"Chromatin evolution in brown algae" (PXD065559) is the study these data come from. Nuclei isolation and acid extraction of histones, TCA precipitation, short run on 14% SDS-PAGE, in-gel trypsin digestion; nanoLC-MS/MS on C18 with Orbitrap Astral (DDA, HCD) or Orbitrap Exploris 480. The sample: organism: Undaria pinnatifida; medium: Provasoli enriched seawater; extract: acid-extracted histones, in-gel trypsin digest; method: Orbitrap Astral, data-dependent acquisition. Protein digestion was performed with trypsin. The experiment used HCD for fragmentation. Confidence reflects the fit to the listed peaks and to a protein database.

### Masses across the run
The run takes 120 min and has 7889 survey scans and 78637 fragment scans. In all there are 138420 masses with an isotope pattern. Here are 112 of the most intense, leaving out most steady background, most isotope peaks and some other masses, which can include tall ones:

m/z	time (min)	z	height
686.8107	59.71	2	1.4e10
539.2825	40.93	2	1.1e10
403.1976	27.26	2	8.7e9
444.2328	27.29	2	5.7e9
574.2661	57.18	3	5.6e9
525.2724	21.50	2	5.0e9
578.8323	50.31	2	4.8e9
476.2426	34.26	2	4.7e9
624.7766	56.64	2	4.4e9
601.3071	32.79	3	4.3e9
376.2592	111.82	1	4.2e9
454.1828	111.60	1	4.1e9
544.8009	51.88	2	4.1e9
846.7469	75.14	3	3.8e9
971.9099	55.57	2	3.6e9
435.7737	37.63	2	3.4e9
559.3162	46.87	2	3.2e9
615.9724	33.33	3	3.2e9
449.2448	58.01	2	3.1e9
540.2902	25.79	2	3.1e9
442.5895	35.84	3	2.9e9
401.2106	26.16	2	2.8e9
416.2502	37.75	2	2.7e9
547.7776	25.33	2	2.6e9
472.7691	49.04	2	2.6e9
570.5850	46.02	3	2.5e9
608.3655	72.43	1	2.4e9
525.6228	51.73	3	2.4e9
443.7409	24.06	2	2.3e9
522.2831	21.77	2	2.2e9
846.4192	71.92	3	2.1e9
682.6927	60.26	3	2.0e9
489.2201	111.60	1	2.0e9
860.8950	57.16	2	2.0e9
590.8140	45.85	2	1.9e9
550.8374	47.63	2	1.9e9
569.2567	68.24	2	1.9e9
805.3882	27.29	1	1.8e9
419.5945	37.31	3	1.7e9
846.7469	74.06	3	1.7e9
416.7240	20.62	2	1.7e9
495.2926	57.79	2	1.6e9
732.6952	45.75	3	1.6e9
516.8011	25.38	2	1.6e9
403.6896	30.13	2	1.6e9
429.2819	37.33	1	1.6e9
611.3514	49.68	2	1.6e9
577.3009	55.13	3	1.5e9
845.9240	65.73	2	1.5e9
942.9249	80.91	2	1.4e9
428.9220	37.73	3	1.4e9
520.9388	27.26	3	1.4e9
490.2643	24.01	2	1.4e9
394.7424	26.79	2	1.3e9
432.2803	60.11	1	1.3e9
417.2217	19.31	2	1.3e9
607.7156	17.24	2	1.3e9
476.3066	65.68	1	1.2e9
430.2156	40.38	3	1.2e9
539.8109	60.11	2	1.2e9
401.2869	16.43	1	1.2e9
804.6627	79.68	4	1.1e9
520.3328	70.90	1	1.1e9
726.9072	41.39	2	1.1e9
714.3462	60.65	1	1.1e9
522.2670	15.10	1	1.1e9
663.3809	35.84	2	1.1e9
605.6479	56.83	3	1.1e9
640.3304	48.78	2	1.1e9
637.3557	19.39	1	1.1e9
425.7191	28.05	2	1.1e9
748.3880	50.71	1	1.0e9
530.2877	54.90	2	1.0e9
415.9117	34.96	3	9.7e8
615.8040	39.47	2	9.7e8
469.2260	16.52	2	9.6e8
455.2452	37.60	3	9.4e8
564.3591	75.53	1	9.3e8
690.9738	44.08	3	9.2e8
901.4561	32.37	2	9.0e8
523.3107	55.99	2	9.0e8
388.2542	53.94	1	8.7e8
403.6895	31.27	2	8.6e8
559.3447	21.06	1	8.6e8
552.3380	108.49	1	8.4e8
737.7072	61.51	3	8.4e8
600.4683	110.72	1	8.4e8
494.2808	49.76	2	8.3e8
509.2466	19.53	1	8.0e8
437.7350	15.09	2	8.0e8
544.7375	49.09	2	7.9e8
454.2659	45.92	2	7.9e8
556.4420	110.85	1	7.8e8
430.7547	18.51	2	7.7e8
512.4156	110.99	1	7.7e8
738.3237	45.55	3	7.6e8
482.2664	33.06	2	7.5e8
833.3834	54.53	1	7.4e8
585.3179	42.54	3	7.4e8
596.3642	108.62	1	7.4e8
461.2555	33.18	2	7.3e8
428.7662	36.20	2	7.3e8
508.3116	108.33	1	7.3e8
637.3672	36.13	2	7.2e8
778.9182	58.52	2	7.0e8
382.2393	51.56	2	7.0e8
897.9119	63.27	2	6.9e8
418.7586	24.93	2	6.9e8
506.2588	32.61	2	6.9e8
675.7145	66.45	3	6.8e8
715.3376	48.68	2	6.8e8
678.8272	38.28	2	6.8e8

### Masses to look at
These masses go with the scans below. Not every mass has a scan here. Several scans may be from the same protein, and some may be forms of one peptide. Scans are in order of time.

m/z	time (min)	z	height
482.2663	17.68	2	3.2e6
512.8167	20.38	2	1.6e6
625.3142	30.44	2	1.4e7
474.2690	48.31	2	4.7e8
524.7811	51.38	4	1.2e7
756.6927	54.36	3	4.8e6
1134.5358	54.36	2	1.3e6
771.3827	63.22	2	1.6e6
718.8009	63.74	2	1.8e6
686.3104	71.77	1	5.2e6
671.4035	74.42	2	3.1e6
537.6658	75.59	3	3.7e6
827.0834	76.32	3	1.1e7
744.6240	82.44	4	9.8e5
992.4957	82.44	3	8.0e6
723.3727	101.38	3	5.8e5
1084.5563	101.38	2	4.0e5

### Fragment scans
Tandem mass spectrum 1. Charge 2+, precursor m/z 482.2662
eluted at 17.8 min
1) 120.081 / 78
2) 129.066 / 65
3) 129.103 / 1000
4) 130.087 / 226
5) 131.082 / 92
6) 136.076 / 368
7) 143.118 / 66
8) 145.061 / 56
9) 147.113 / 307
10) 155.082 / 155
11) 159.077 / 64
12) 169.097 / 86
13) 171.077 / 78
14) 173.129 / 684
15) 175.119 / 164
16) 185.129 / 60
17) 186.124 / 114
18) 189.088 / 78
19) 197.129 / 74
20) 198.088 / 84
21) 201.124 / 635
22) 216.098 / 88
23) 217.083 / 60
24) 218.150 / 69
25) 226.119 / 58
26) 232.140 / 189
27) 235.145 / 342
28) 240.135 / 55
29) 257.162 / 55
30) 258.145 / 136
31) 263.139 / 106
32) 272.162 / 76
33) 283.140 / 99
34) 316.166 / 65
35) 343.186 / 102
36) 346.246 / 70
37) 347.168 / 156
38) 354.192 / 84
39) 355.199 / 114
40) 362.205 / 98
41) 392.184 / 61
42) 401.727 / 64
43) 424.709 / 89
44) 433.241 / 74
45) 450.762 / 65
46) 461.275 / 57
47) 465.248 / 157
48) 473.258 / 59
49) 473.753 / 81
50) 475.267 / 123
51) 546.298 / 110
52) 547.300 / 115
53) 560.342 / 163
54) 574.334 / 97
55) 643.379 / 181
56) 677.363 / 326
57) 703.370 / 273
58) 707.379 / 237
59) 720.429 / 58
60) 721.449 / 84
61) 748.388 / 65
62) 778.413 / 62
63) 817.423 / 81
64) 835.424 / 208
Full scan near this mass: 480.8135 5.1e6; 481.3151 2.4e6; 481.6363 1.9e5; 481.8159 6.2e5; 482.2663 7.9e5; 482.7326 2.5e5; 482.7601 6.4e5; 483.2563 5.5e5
Peptide call: KGTPFASQK
How sure: 99%
Competing matches: none
From: Small ribosomal subunit protein uS11c (rps11, A0A6B7IIK0, Scytosiphon promiscuus)
Peak labels: y1 at 147.113, y3 at 362.205, y4 at 433.241, y6 at 677.363, y7 at 778.413, y8 at 835.424, b2 at 186.124, b8 at 817.423, y1-H2O at 129.103, y1-NH3 at 130.087, y2-H2O at 257.162, y2-NH3 at 258.145, b2-NH3 at 169.097, parent-H2O²⁺ at 473.258, parent-NH3²⁺ at 473.753, int. PFA at 316.166, F immonium at 120.081

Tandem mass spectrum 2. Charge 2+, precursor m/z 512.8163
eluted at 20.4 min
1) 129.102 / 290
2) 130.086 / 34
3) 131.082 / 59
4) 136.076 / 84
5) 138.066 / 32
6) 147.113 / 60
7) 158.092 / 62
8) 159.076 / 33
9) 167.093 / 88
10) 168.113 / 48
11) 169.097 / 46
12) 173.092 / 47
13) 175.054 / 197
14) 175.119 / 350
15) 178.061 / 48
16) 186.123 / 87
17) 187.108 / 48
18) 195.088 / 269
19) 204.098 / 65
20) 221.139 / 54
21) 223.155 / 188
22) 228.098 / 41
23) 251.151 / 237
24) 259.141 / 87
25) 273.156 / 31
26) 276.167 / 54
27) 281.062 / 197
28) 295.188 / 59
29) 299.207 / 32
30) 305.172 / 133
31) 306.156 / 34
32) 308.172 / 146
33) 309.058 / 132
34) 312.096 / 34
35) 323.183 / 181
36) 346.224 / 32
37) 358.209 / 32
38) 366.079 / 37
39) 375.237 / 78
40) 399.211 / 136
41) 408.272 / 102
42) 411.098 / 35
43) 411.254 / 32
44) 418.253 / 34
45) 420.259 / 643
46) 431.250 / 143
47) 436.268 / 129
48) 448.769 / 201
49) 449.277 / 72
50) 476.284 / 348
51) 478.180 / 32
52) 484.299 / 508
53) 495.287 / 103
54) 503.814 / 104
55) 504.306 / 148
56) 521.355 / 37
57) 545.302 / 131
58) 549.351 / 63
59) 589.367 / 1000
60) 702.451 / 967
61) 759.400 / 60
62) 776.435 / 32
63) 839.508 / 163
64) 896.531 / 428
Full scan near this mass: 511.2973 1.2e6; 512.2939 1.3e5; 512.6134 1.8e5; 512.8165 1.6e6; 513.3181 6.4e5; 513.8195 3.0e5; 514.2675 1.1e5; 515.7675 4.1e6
Peptide call: KGHLLTVTR
How sure: 99%
Competing matches: none
From: Conserved protein CbbX (cbbX, A0A6B7IL28, Scytosiphon promiscuus)
Peak labels: y1 at 175.119, y2 at 276.167, y3 at 375.237, y4 at 476.284, y5 at 589.367, y5²⁺ at 295.188, y6 at 702.451, y7 at 839.508, y7²⁺ at 420.259, y8 at 896.531, y8²⁺ at 448.769, b2 at 186.123, b3 at 323.183, b4 at 436.268, b5 at 549.351, y1-NH3 at 158.092, y2-NH3 at 259.141, y3-NH3 at 358.209, y7-H2O²⁺ at 411.254, b2-H2O at 168.113, b2-NH3 at 169.097, b3-H2O at 305.172, b3-NH3 at 306.156, b4-H2O at 418.253, a4 at 408.272, a5 at 521.355, parent-H2O²⁺ at 503.814, parent-NH3²⁺ at 504.306, int. GH-CO at 167.093, int. GH at 195.088, int. HL-CO at 223.155, int. HL at 251.151, int. GHL at 308.172

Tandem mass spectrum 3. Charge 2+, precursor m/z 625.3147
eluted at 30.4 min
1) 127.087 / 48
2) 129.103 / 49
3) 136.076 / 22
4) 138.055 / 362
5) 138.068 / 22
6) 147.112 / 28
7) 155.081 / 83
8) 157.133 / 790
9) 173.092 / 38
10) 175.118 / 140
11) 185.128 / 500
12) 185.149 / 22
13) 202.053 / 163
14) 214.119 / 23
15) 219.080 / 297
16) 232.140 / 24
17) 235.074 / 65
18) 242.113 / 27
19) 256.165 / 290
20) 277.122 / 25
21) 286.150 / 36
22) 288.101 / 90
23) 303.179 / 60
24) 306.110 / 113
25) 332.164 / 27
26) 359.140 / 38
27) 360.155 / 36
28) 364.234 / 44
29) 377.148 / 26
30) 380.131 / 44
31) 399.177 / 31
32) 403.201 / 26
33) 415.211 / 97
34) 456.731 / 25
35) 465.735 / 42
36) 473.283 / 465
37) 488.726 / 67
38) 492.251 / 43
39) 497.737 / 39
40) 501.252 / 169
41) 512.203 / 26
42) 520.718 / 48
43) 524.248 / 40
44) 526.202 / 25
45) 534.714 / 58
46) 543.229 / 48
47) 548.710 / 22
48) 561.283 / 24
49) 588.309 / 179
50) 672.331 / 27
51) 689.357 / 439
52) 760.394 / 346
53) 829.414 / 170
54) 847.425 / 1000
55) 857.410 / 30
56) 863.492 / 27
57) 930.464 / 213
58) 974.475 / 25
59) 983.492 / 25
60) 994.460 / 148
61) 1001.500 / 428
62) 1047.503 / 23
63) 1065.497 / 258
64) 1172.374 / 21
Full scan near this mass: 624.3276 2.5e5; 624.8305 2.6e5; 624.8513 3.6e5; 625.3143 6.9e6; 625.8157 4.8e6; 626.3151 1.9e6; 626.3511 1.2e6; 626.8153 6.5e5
Peptide call: AIAM[+15.9949]SATDGLQR
How sure: 99%
Competing matches: none
From: ATP synthase subunit beta (atpB, A0A6B7ILI1, Scytosiphon promiscuus)
Peak labels: y1 at 175.118, y2 at 303.179, y4 at 473.283, y5 at 588.309, y6 at 689.357, y7 at 760.394, y8 at 847.425, y9 at 994.460, y9²⁺ at 497.737, y10 at 1065.497, b2 at 185.128, b3 at 256.165, b4 at 403.201, y2-NH3 at 286.150, y6-NH3 at 672.331, y8-H2O at 829.414, y8-H2O²⁺ at 415.211, y9-CH4SO at 930.464, y9-CH4SO²⁺ at 465.735, y9-H2O²⁺ at 488.726, y10-CH4SO at 1001.500, y10-H2O²⁺ at 524.248, a2 at 157.133, int. AT-H2O at 155.081, int. AT at 173.092, int. AM[+15.9949] at 219.080, int. M[+15.9949]S at 235.074, int. AM[+15.9949]S-H2O at 288.101, int. AM[+15.9949]S at 306.110, int. IAM[+15.9949] at 332.164, int. AM[+15.9949]SA at 377.148

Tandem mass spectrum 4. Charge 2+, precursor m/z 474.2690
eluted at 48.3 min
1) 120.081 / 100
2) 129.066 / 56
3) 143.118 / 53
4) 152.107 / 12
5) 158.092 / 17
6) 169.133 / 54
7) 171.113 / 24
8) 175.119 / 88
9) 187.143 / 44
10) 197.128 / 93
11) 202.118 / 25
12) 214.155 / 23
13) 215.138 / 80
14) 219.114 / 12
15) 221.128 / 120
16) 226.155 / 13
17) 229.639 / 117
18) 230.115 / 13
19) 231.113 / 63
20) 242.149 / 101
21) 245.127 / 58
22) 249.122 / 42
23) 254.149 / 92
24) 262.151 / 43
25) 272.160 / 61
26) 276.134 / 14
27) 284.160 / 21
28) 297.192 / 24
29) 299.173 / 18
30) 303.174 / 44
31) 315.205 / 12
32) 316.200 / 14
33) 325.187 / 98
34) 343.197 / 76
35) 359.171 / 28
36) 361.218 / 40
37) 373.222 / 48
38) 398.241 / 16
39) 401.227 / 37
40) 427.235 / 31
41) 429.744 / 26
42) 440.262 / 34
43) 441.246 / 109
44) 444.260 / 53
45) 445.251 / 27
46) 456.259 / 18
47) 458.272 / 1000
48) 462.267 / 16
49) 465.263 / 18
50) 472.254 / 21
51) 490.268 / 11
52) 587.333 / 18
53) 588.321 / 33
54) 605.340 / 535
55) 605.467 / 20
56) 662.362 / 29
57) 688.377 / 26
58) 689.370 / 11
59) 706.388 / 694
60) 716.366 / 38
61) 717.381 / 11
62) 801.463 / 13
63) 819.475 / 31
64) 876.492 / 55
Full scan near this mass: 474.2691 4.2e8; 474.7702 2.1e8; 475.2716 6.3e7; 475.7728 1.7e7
Peptide call: QITVYLPN
How sure: 45%
Competing matches: other 55%
From: ATP-dependent zinc metalloprotease FtsH (ftsH, A0A6B7ILH2, Scytosiphon promiscuus), if the peptide is right
Peak labels: y2 at 230.115, y6 at 706.388, y7 at 819.475, b2 at 242.149, b3 at 343.197, b5 at 605.340, y6-H2O at 688.377, y6-NH3 at 689.370, y7-H2O at 801.463, b3-H2O at 325.187, b5-H2O at 587.333, a2 at 214.155, a3 at 315.205, parent-H2O²⁺ at 465.263

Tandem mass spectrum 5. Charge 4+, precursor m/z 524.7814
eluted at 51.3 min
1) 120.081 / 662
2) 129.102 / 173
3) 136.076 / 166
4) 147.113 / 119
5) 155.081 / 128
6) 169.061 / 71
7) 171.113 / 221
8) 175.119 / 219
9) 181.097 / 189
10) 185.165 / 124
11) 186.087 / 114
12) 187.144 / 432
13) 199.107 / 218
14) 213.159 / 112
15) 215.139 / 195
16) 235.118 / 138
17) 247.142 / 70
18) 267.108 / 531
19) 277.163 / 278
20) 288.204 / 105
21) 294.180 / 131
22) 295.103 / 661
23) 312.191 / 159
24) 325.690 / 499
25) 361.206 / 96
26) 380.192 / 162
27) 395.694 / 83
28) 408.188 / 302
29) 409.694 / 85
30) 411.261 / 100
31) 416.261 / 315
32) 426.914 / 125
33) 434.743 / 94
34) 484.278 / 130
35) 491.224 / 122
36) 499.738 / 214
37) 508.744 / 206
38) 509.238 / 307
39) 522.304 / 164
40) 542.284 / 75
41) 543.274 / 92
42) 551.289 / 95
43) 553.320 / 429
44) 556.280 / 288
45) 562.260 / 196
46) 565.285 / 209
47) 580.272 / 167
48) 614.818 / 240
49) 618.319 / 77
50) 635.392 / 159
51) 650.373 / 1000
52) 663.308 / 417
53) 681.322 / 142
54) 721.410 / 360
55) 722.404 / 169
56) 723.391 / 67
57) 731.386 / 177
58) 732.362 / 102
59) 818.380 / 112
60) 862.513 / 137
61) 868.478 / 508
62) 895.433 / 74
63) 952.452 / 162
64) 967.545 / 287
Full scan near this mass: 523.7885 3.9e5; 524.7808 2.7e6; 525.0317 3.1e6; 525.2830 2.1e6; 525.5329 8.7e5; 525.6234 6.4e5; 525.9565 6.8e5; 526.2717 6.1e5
Peptide call: unknown

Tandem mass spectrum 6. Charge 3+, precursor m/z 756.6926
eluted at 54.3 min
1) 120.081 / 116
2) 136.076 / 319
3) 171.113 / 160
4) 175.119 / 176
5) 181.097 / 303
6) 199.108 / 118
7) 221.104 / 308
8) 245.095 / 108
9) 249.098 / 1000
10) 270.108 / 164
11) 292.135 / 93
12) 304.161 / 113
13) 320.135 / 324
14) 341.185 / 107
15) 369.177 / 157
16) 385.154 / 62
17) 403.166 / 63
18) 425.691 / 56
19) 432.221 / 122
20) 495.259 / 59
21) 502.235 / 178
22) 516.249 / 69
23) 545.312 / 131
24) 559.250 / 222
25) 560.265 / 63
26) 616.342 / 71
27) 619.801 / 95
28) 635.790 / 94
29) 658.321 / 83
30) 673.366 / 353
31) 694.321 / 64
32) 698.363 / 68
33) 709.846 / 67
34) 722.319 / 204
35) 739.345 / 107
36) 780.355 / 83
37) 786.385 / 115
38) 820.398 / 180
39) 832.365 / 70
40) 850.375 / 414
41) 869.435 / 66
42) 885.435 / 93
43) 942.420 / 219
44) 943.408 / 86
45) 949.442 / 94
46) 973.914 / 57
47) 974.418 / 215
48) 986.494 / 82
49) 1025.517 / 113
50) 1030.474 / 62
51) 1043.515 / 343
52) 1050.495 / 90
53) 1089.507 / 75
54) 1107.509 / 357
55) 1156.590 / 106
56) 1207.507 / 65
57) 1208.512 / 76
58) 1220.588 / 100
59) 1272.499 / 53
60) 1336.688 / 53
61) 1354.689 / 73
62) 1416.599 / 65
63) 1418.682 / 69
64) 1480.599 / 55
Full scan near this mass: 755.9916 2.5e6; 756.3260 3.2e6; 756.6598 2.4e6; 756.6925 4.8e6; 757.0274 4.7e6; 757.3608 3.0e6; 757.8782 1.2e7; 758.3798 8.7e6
Peptide call: M[+15.9949]PSAVGYQPTLGTEM[+15.9949]GALQER
How sure: 99%
Competing matches: none
From: ATP synthase subunit beta (atpB, A0A6B7ILI1, Scytosiphon promiscuus)
Peak labels: y1 at 175.119, y2 at 304.161, y3 at 432.221, y4 at 545.312, y5 at 616.342, y6 at 673.366, y7 at 820.398, y8 at 949.442, y9 at 1050.495, y10 at 1107.509, y11 at 1220.588, y13 at 1418.682, y13²⁺ at 709.846, b2 at 245.095, b4 at 403.166, b5 at 502.235, b6 at 559.250, b7 at 722.319, b8 at 850.375, y9-CH4SO at 986.494, y10-CH4SO at 1043.515, y10-H2O at 1089.507, y11-CH4SO at 1156.590, y13-CH4SO at 1354.689, b2-CH4SO at 181.097, b4-H2O at 385.154, b6-CH4SO at 495.259, b7-CH4SO at 658.321, b8-H2O at 832.365, b10-H2O at 1030.474, a7 at 694.321, Y immonium at 136.076

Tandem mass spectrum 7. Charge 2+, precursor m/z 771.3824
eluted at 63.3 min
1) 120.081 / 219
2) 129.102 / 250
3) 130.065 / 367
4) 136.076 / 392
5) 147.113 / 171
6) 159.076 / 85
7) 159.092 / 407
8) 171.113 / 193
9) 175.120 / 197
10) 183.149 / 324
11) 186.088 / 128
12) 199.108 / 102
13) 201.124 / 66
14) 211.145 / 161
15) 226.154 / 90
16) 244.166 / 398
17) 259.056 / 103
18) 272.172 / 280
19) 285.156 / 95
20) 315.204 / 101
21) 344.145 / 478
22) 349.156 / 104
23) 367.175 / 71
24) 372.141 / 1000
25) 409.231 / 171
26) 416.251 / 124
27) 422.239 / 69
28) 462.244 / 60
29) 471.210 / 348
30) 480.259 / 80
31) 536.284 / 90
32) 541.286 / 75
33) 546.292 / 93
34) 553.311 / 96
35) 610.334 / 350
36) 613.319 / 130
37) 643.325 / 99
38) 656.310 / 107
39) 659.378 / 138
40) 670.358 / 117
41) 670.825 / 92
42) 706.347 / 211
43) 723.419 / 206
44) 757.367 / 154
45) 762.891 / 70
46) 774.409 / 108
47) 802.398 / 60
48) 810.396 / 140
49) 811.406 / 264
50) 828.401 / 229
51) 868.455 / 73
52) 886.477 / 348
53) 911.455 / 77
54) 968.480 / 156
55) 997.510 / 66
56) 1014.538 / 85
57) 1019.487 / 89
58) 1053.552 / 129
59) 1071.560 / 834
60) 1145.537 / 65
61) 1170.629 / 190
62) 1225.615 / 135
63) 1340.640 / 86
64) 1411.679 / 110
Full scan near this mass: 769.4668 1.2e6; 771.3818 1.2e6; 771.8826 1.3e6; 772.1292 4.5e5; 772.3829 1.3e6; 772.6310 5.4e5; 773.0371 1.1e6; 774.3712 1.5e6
Peptide call: [+27.9949]-DDLVGQYIGHTAPK
How sure: 90%
Competing matches: none
From: Conserved protein CbbX (cbbX, A0A6B7IL28, Scytosiphon promiscuus)
Peak labels: y1 at 147.113, y2 at 244.166, y3 at 315.204, y4 at 416.251, y5 at 553.311, y6 at 610.334, y7 at 723.419, y8 at 886.477, y9 at 1014.538, y10 at 1071.560, y10²⁺ at 536.284, y11 at 1170.629, b2 at 259.056, b3 at 372.141, b4 at 471.210, y1-H2O at 129.102, y2-H2O at 226.154, y9-NH3 at 997.510, y10-H2O at 1053.552, a3 at 344.145, int. IG at 171.113, int. GQ at 186.088, int. VGQ at 285.156, int. GHTA at 367.175, Y immonium at 136.076

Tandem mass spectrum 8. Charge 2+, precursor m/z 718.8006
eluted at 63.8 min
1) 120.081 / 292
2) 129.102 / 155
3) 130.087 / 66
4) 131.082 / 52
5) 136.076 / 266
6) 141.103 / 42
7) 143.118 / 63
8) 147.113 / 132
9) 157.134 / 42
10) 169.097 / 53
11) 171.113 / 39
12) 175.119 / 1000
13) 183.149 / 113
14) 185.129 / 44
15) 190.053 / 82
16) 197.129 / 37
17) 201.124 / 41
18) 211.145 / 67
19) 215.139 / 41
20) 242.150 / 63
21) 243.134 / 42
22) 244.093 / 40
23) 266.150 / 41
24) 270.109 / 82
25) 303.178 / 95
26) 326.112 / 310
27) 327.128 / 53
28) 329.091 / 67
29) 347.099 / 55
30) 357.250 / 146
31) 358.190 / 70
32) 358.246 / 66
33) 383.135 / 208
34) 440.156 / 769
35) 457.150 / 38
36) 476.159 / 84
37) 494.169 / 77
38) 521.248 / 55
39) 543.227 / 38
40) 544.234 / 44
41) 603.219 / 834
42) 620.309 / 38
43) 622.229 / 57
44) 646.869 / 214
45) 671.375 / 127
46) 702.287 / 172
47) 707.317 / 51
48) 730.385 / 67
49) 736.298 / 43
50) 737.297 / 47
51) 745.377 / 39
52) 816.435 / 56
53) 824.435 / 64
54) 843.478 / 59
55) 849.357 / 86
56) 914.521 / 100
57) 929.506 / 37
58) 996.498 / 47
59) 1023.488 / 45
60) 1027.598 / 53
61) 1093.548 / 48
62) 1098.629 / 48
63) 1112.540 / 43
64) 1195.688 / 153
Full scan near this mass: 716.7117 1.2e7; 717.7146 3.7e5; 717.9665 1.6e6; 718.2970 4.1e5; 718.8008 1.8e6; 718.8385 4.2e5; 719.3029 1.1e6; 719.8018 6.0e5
Peptide call: unassigned

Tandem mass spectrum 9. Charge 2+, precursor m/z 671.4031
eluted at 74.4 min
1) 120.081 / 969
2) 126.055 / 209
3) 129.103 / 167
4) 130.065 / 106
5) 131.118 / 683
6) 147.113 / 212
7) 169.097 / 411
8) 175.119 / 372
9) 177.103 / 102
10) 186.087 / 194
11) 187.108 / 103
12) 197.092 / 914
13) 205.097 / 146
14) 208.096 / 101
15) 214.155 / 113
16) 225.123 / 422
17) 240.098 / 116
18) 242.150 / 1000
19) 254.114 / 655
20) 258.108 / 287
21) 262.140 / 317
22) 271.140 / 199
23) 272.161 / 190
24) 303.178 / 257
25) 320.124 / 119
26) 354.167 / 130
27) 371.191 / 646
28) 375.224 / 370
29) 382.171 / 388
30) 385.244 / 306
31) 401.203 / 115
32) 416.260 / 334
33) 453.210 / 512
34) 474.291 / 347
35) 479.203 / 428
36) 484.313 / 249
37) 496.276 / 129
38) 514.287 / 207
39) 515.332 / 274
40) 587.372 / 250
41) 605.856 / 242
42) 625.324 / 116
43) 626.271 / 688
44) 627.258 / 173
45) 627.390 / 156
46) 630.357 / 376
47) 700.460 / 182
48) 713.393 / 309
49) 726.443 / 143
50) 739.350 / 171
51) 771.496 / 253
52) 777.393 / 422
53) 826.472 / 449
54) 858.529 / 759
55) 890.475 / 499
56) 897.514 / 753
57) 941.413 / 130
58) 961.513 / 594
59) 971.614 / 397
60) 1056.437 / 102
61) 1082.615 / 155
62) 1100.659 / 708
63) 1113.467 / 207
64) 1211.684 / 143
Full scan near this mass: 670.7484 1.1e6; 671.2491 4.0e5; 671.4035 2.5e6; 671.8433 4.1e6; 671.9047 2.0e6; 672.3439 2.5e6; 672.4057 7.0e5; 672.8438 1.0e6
Peptide call: IQEISALLVIDK
How sure: 99%
Competing matches: none
From: Conserved protein CbbX (cbbX, A0A6B7IL28, Scytosiphon promiscuus)
Peak labels: y1 at 147.113, y2 at 262.140, y3 at 375.224, y4 at 474.291, y5 at 587.372, y6 at 700.460, y7 at 771.496, y8 at 858.529, y9 at 971.614, y10 at 1100.659, b2 at 242.150, b3 at 371.191, y1-H2O at 129.103, y11-NH3 at 1211.684, y11-H2O²⁺ at 605.856, b2-NH3 at 225.123, b3-NH3 at 354.167, b6-NH3 at 625.324, a2 at 214.155, int. ISA at 272.161, int. ISAL at 385.244, int. EISA at 401.203

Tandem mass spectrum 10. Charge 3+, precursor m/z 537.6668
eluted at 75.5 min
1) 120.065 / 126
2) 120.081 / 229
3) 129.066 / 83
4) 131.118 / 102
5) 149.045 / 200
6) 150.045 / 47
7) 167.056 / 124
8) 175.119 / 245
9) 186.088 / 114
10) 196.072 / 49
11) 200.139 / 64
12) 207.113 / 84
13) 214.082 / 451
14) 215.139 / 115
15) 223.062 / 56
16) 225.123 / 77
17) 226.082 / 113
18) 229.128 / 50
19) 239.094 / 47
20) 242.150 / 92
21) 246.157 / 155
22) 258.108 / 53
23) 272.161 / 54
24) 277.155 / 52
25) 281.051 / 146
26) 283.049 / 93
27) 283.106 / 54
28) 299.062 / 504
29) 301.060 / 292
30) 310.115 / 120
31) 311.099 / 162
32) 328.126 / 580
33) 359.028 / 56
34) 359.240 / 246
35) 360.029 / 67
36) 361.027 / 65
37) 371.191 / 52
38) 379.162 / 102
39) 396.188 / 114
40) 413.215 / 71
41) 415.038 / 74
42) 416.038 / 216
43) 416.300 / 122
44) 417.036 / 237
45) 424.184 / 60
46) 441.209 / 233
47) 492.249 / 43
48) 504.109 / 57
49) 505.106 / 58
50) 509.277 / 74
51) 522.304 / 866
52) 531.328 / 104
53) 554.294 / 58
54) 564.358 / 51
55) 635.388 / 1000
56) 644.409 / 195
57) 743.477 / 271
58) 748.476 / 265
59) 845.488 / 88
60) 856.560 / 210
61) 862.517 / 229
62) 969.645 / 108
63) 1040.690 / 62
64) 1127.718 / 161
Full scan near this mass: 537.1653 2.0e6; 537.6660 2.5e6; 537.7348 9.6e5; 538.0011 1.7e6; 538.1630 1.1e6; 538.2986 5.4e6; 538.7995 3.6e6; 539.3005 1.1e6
Compared with scan 9, this peptide measures about 269.19 Da heavier. Shared peaks include that scan's b2 and b3. Moved by the same mass: scan 9's y1 to 416.300 (y3 here), y2 to 531.328 (y4 here), y3 to 644.409 (y5 here), y4 to 743.477 (y6 here), y5 to 856.560 (y7 here).
Peptide call: IQEISALLVIDKLR
How sure: 99%
Competing matches: none
From: Conserved protein CbbX (cbbX, A0A6B7IL28, Scytosiphon promiscuus)
Peak labels: y1 at 175.119, y3 at 416.300, y4 at 531.328, y5 at 644.409, y6 at 743.477, y7 at 856.560, y8 at 969.645, y9 at 1040.690, y10 at 1127.718, y10²⁺ at 564.358, b2 at 242.150, b3 at 371.191, y3-NH3²⁺ at 200.139, b2-NH3 at 225.123

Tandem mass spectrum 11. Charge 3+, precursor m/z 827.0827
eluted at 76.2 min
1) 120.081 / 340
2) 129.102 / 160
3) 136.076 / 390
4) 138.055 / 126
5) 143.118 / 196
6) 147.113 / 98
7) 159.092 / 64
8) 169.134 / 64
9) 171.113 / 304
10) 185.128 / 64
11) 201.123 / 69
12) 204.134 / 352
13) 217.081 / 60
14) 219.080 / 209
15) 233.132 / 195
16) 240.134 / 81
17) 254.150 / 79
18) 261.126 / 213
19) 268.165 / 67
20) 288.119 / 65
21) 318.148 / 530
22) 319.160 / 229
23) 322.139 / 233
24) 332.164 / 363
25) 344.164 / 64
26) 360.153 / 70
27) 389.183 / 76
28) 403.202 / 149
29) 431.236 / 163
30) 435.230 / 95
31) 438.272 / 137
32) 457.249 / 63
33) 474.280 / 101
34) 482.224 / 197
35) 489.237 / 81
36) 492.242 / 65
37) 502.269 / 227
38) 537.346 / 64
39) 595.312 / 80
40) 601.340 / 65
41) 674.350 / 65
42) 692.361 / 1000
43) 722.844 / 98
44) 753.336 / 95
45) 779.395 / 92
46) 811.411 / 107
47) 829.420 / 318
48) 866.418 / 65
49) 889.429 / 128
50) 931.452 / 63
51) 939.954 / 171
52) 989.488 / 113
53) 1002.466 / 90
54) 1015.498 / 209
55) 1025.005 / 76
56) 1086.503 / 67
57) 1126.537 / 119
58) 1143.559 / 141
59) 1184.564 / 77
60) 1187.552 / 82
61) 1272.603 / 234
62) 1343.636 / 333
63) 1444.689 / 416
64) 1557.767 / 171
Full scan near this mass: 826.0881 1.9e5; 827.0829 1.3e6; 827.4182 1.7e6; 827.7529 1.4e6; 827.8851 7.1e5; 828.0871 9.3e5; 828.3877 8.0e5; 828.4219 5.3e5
Peptide call: AMGGLLFIDEAYYLYKPDNER as its M+1 isotope
How sure: 25%
Competing matches: other 75%
From: Conserved protein CbbX (cbbX, A0A6B7IL28, Scytosiphon promiscuus), if the peptide is right
Peak labels: y16²⁺ at 1025.005, b13 at 1444.689, b14 at 1557.767, y10-NH3 at 1343.636, b20-H2O²⁺ at 1143.559, F immonium at 120.081, Y immonium at 136.076

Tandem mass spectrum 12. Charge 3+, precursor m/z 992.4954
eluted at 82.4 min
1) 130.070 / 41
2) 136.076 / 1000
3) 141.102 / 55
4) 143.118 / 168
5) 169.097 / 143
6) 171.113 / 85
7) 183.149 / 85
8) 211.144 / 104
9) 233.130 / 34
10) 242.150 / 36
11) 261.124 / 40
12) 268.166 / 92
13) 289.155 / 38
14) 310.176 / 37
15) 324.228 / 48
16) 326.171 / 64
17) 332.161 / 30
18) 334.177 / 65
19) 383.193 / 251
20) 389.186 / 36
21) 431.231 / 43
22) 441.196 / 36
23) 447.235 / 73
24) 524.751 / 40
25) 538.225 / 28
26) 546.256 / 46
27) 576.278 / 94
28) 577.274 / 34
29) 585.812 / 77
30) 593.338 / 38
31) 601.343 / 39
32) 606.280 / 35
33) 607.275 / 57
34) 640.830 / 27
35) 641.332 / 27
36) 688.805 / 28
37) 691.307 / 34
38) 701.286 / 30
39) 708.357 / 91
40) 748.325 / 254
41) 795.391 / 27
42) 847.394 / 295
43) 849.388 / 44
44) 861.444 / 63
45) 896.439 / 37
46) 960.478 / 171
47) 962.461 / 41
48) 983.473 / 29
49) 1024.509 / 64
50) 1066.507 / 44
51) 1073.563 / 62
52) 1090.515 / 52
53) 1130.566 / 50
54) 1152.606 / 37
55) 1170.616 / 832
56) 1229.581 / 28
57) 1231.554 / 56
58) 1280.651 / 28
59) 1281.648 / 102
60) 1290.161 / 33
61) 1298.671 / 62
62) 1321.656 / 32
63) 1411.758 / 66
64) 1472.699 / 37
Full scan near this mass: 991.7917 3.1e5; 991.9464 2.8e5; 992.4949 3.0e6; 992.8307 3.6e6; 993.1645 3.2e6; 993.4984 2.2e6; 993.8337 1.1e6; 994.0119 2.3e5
Peptide call: GIYPAVDPLDSTSTM[+15.9949]LQPLIVGDEHYK
How sure: 98%
Competing matches: none
From: ATP synthase subunit beta (atpB, A0A6B7ILI1, Scytosiphon promiscuus)
Peak labels: y2 at 310.176, y3 at 447.235, y4 at 576.278, y5 at 691.307, y6 at 748.325, y7 at 847.394, y8 at 960.478, y9 at 1073.563, y10 at 1170.616, y10²⁺ at 585.812, y11 at 1298.671, y12 at 1411.758, y20²⁺ at 1130.566, y24²⁺ at 1321.656, b2 at 171.113, b3 at 334.177, b4 at 431.231, y10-H2O at 1152.606, y11-NH3 at 1281.648, y11-H2O²⁺ at 640.830, y11-NH3²⁺ at 641.332, a2 at 143.118, int. PA-CO at 141.102, int. PA at 169.097, int. PL-CO at 183.149, int. PL at 211.144, int. YP-CO at 233.130, int. LQ at 242.150, int. YP at 261.124, int. PAV at 268.166, int. PLI at 324.228, int. DPL at 326.171, int. YPA at 332.161, int. PAVD at 383.193, int. M[+15.9949]LQ at 389.186, int. DPLD at 441.196, Y immonium at 136.076

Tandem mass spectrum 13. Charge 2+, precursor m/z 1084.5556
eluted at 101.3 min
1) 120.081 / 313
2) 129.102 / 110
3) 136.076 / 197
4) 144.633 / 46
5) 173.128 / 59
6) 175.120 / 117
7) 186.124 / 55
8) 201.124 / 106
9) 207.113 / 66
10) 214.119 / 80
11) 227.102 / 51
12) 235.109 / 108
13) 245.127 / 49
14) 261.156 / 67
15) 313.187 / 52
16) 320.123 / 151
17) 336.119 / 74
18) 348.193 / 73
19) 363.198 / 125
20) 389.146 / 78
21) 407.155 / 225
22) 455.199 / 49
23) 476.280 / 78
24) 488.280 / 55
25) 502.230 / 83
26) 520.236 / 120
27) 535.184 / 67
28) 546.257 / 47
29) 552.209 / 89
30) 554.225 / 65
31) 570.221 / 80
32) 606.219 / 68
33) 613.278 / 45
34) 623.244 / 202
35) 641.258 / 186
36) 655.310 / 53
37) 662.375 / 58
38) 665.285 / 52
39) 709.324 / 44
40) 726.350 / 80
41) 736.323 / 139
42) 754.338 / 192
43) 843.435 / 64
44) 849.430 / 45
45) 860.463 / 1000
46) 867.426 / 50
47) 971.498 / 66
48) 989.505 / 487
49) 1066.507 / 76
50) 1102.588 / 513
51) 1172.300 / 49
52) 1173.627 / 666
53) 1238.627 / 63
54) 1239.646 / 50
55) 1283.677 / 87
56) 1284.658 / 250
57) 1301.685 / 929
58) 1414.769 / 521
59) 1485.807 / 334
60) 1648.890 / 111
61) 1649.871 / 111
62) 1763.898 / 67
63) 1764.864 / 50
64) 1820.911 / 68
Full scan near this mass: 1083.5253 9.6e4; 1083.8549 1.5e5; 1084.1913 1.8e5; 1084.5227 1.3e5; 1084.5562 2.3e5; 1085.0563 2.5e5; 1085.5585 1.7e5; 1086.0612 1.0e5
Peptide call: ISFGDYAIQALEPTWLTSR
How sure: 99%
Competing matches: none
From: Large ribosomal subunit protein uL16c (rpl16, A0A0R6M0J1, Undaria pinnatifida)
Peak labels: y1 at 175.120, y3 at 363.198, y4 at 476.280, y7 at 860.463, y8 at 989.505, y9 at 1102.588, y10 at 1173.627, y11 at 1301.685, y12 at 1414.769, y13 at 1485.807, y14 at 1648.890, y15 at 1763.898, y16 at 1820.911, b2 at 201.124, b3 at 348.193, b5 at 520.236, b7 at 754.338, b8 at 867.426, y2-NH3 at 245.127, y7-NH3 at 843.435, y8-H2O at 971.498, y11-H2O at 1283.677, y11-NH3 at 1284.658, b5-H2O at 502.230, b6-H2O at 665.285, b7-H2O at 736.323, a2 at 173.128, a7 at 726.350, int. SF-CO at 207.113, int. EP at 227.102, int. SF at 235.109, int. AIQ at 313.187, int. FGD at 320.123, int. GDY at 336.119, int. SFGD at 407.155, F immonium at 120.081, Y immonium at 136.076

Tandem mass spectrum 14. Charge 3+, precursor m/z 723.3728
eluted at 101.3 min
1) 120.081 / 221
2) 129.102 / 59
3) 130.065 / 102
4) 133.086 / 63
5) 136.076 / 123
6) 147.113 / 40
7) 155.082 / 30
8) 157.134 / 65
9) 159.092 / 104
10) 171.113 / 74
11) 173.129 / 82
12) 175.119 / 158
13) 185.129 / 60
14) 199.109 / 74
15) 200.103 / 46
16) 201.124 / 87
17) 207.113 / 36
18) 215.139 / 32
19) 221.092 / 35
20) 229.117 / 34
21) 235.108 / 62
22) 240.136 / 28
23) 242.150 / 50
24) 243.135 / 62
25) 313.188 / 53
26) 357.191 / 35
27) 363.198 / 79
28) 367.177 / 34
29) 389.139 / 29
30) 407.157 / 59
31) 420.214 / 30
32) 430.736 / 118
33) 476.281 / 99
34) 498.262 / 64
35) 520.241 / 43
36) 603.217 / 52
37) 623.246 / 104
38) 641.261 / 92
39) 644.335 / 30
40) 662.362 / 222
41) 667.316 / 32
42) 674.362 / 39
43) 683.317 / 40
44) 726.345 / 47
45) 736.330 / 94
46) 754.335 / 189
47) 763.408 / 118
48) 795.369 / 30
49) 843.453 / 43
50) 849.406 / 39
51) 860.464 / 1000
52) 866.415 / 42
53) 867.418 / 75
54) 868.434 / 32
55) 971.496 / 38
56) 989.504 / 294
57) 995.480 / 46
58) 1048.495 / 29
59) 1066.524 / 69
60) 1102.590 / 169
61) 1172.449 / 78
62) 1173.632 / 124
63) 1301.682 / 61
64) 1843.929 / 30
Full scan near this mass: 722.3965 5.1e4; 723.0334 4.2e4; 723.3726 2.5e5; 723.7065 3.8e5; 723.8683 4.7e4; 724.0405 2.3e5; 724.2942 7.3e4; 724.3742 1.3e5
The same neutral mass as scan 13, in a different charge state and at about the same time. The peaks in common include scan 13's y1, y3, y4, y7, y8, y9, y10 and y11.
Peptide call: ISFGDYAIQALEPTWLTSR
How sure: 99%
Competing matches: none
From: Large ribosomal subunit protein uL16c (rpl16, A0A0R6M0J1, Undaria pinnatifida)
Peak labels: y1 at 175.119, y3 at 363.198, y4 at 476.281, y5 at 662.362, y6 at 763.408, y7 at 860.464, y7²⁺ at 430.736, y8 at 989.504, y9 at 1102.590, y10 at 1173.632, y11 at 1301.682, b2 at 201.124, b5 at 520.241, b7 at 754.335, b8 at 867.418, b9 at 995.480, b10 at 1066.524, y8-H2O at 971.496, b7-H2O at 736.330, b8-H2O at 849.406, b10-H2O at 1048.495, a2 at 173.129, a7 at 726.345, int. AI-CO at 157.134, int. PT-CO at 171.113, int. AI at 185.129, int. PT at 199.109, int. QA at 200.103, int. SF-CO at 207.113, int. LT at 215.139, int. SF at 235.108, int. IQ at 242.150, int. LE at 243.135, int. AIQ at 313.188, int. SFGD at 407.157, F immonium at 120.081, Y immonium at 136.076, W immonium at 159.092

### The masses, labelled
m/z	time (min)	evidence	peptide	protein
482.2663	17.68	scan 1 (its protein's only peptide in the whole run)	KGTPFASQK	rps11 (rests on one peptide)
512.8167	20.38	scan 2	KGHLLTVTR	cbbX
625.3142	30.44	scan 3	AIAM[+15.9949]SATDGLQR	atpB
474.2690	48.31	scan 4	QITVYLPN (only a guess)	ftsH, if the peptide is right
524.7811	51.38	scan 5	not assigned	-
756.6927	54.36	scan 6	M[+15.9949]PSAVGYQPTLGTEM[+15.9949]GALQER	atpB
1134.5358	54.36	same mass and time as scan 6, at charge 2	M[+15.9949]PSAVGYQPTLGTEM[+15.9949]GALQER	atpB
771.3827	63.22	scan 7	[+27.9949]-DDLVGQYIGHTAPK	cbbX
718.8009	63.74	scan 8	not assigned	-
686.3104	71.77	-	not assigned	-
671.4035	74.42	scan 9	IQEISALLVIDK	cbbX
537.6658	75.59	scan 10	IQEISALLVIDKLR	cbbX
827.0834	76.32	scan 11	AMGGLLFIDEAYYLYKPDNER as its M+1 isotope (only a guess)	cbbX, if the peptide is right
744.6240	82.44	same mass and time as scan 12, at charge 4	GIYPAVDPLDSTSTM[+15.9949]LQPLIVGDEHYK	atpB
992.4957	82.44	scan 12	GIYPAVDPLDSTSTM[+15.9949]LQPLIVGDEHYK	atpB
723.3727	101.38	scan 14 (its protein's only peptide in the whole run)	ISFGDYAIQALEPTWLTSR	rpl16 (rests on one peptide)
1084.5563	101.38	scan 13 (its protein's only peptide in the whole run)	ISFGDYAIQALEPTWLTSR	rpl16 (rests on one peptide)

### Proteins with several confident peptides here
- Scans 2, 7, 9 and 10: 4 peptides of Conserved protein CbbX (cbbX, A0A6B7IL28, Scytosiphon promiscuus). These scans cover residues 50-63 and 106-128 of its 303 residues. Scan 11 may belong here too.
- Scans 3, 6 and 12: 3 peptides of ATP synthase subunit beta (atpB, A0A6B7ILI1, Scytosiphon promiscuus). These scans cover residues 65-76, 281-301 and 349-375 of its 481 residues.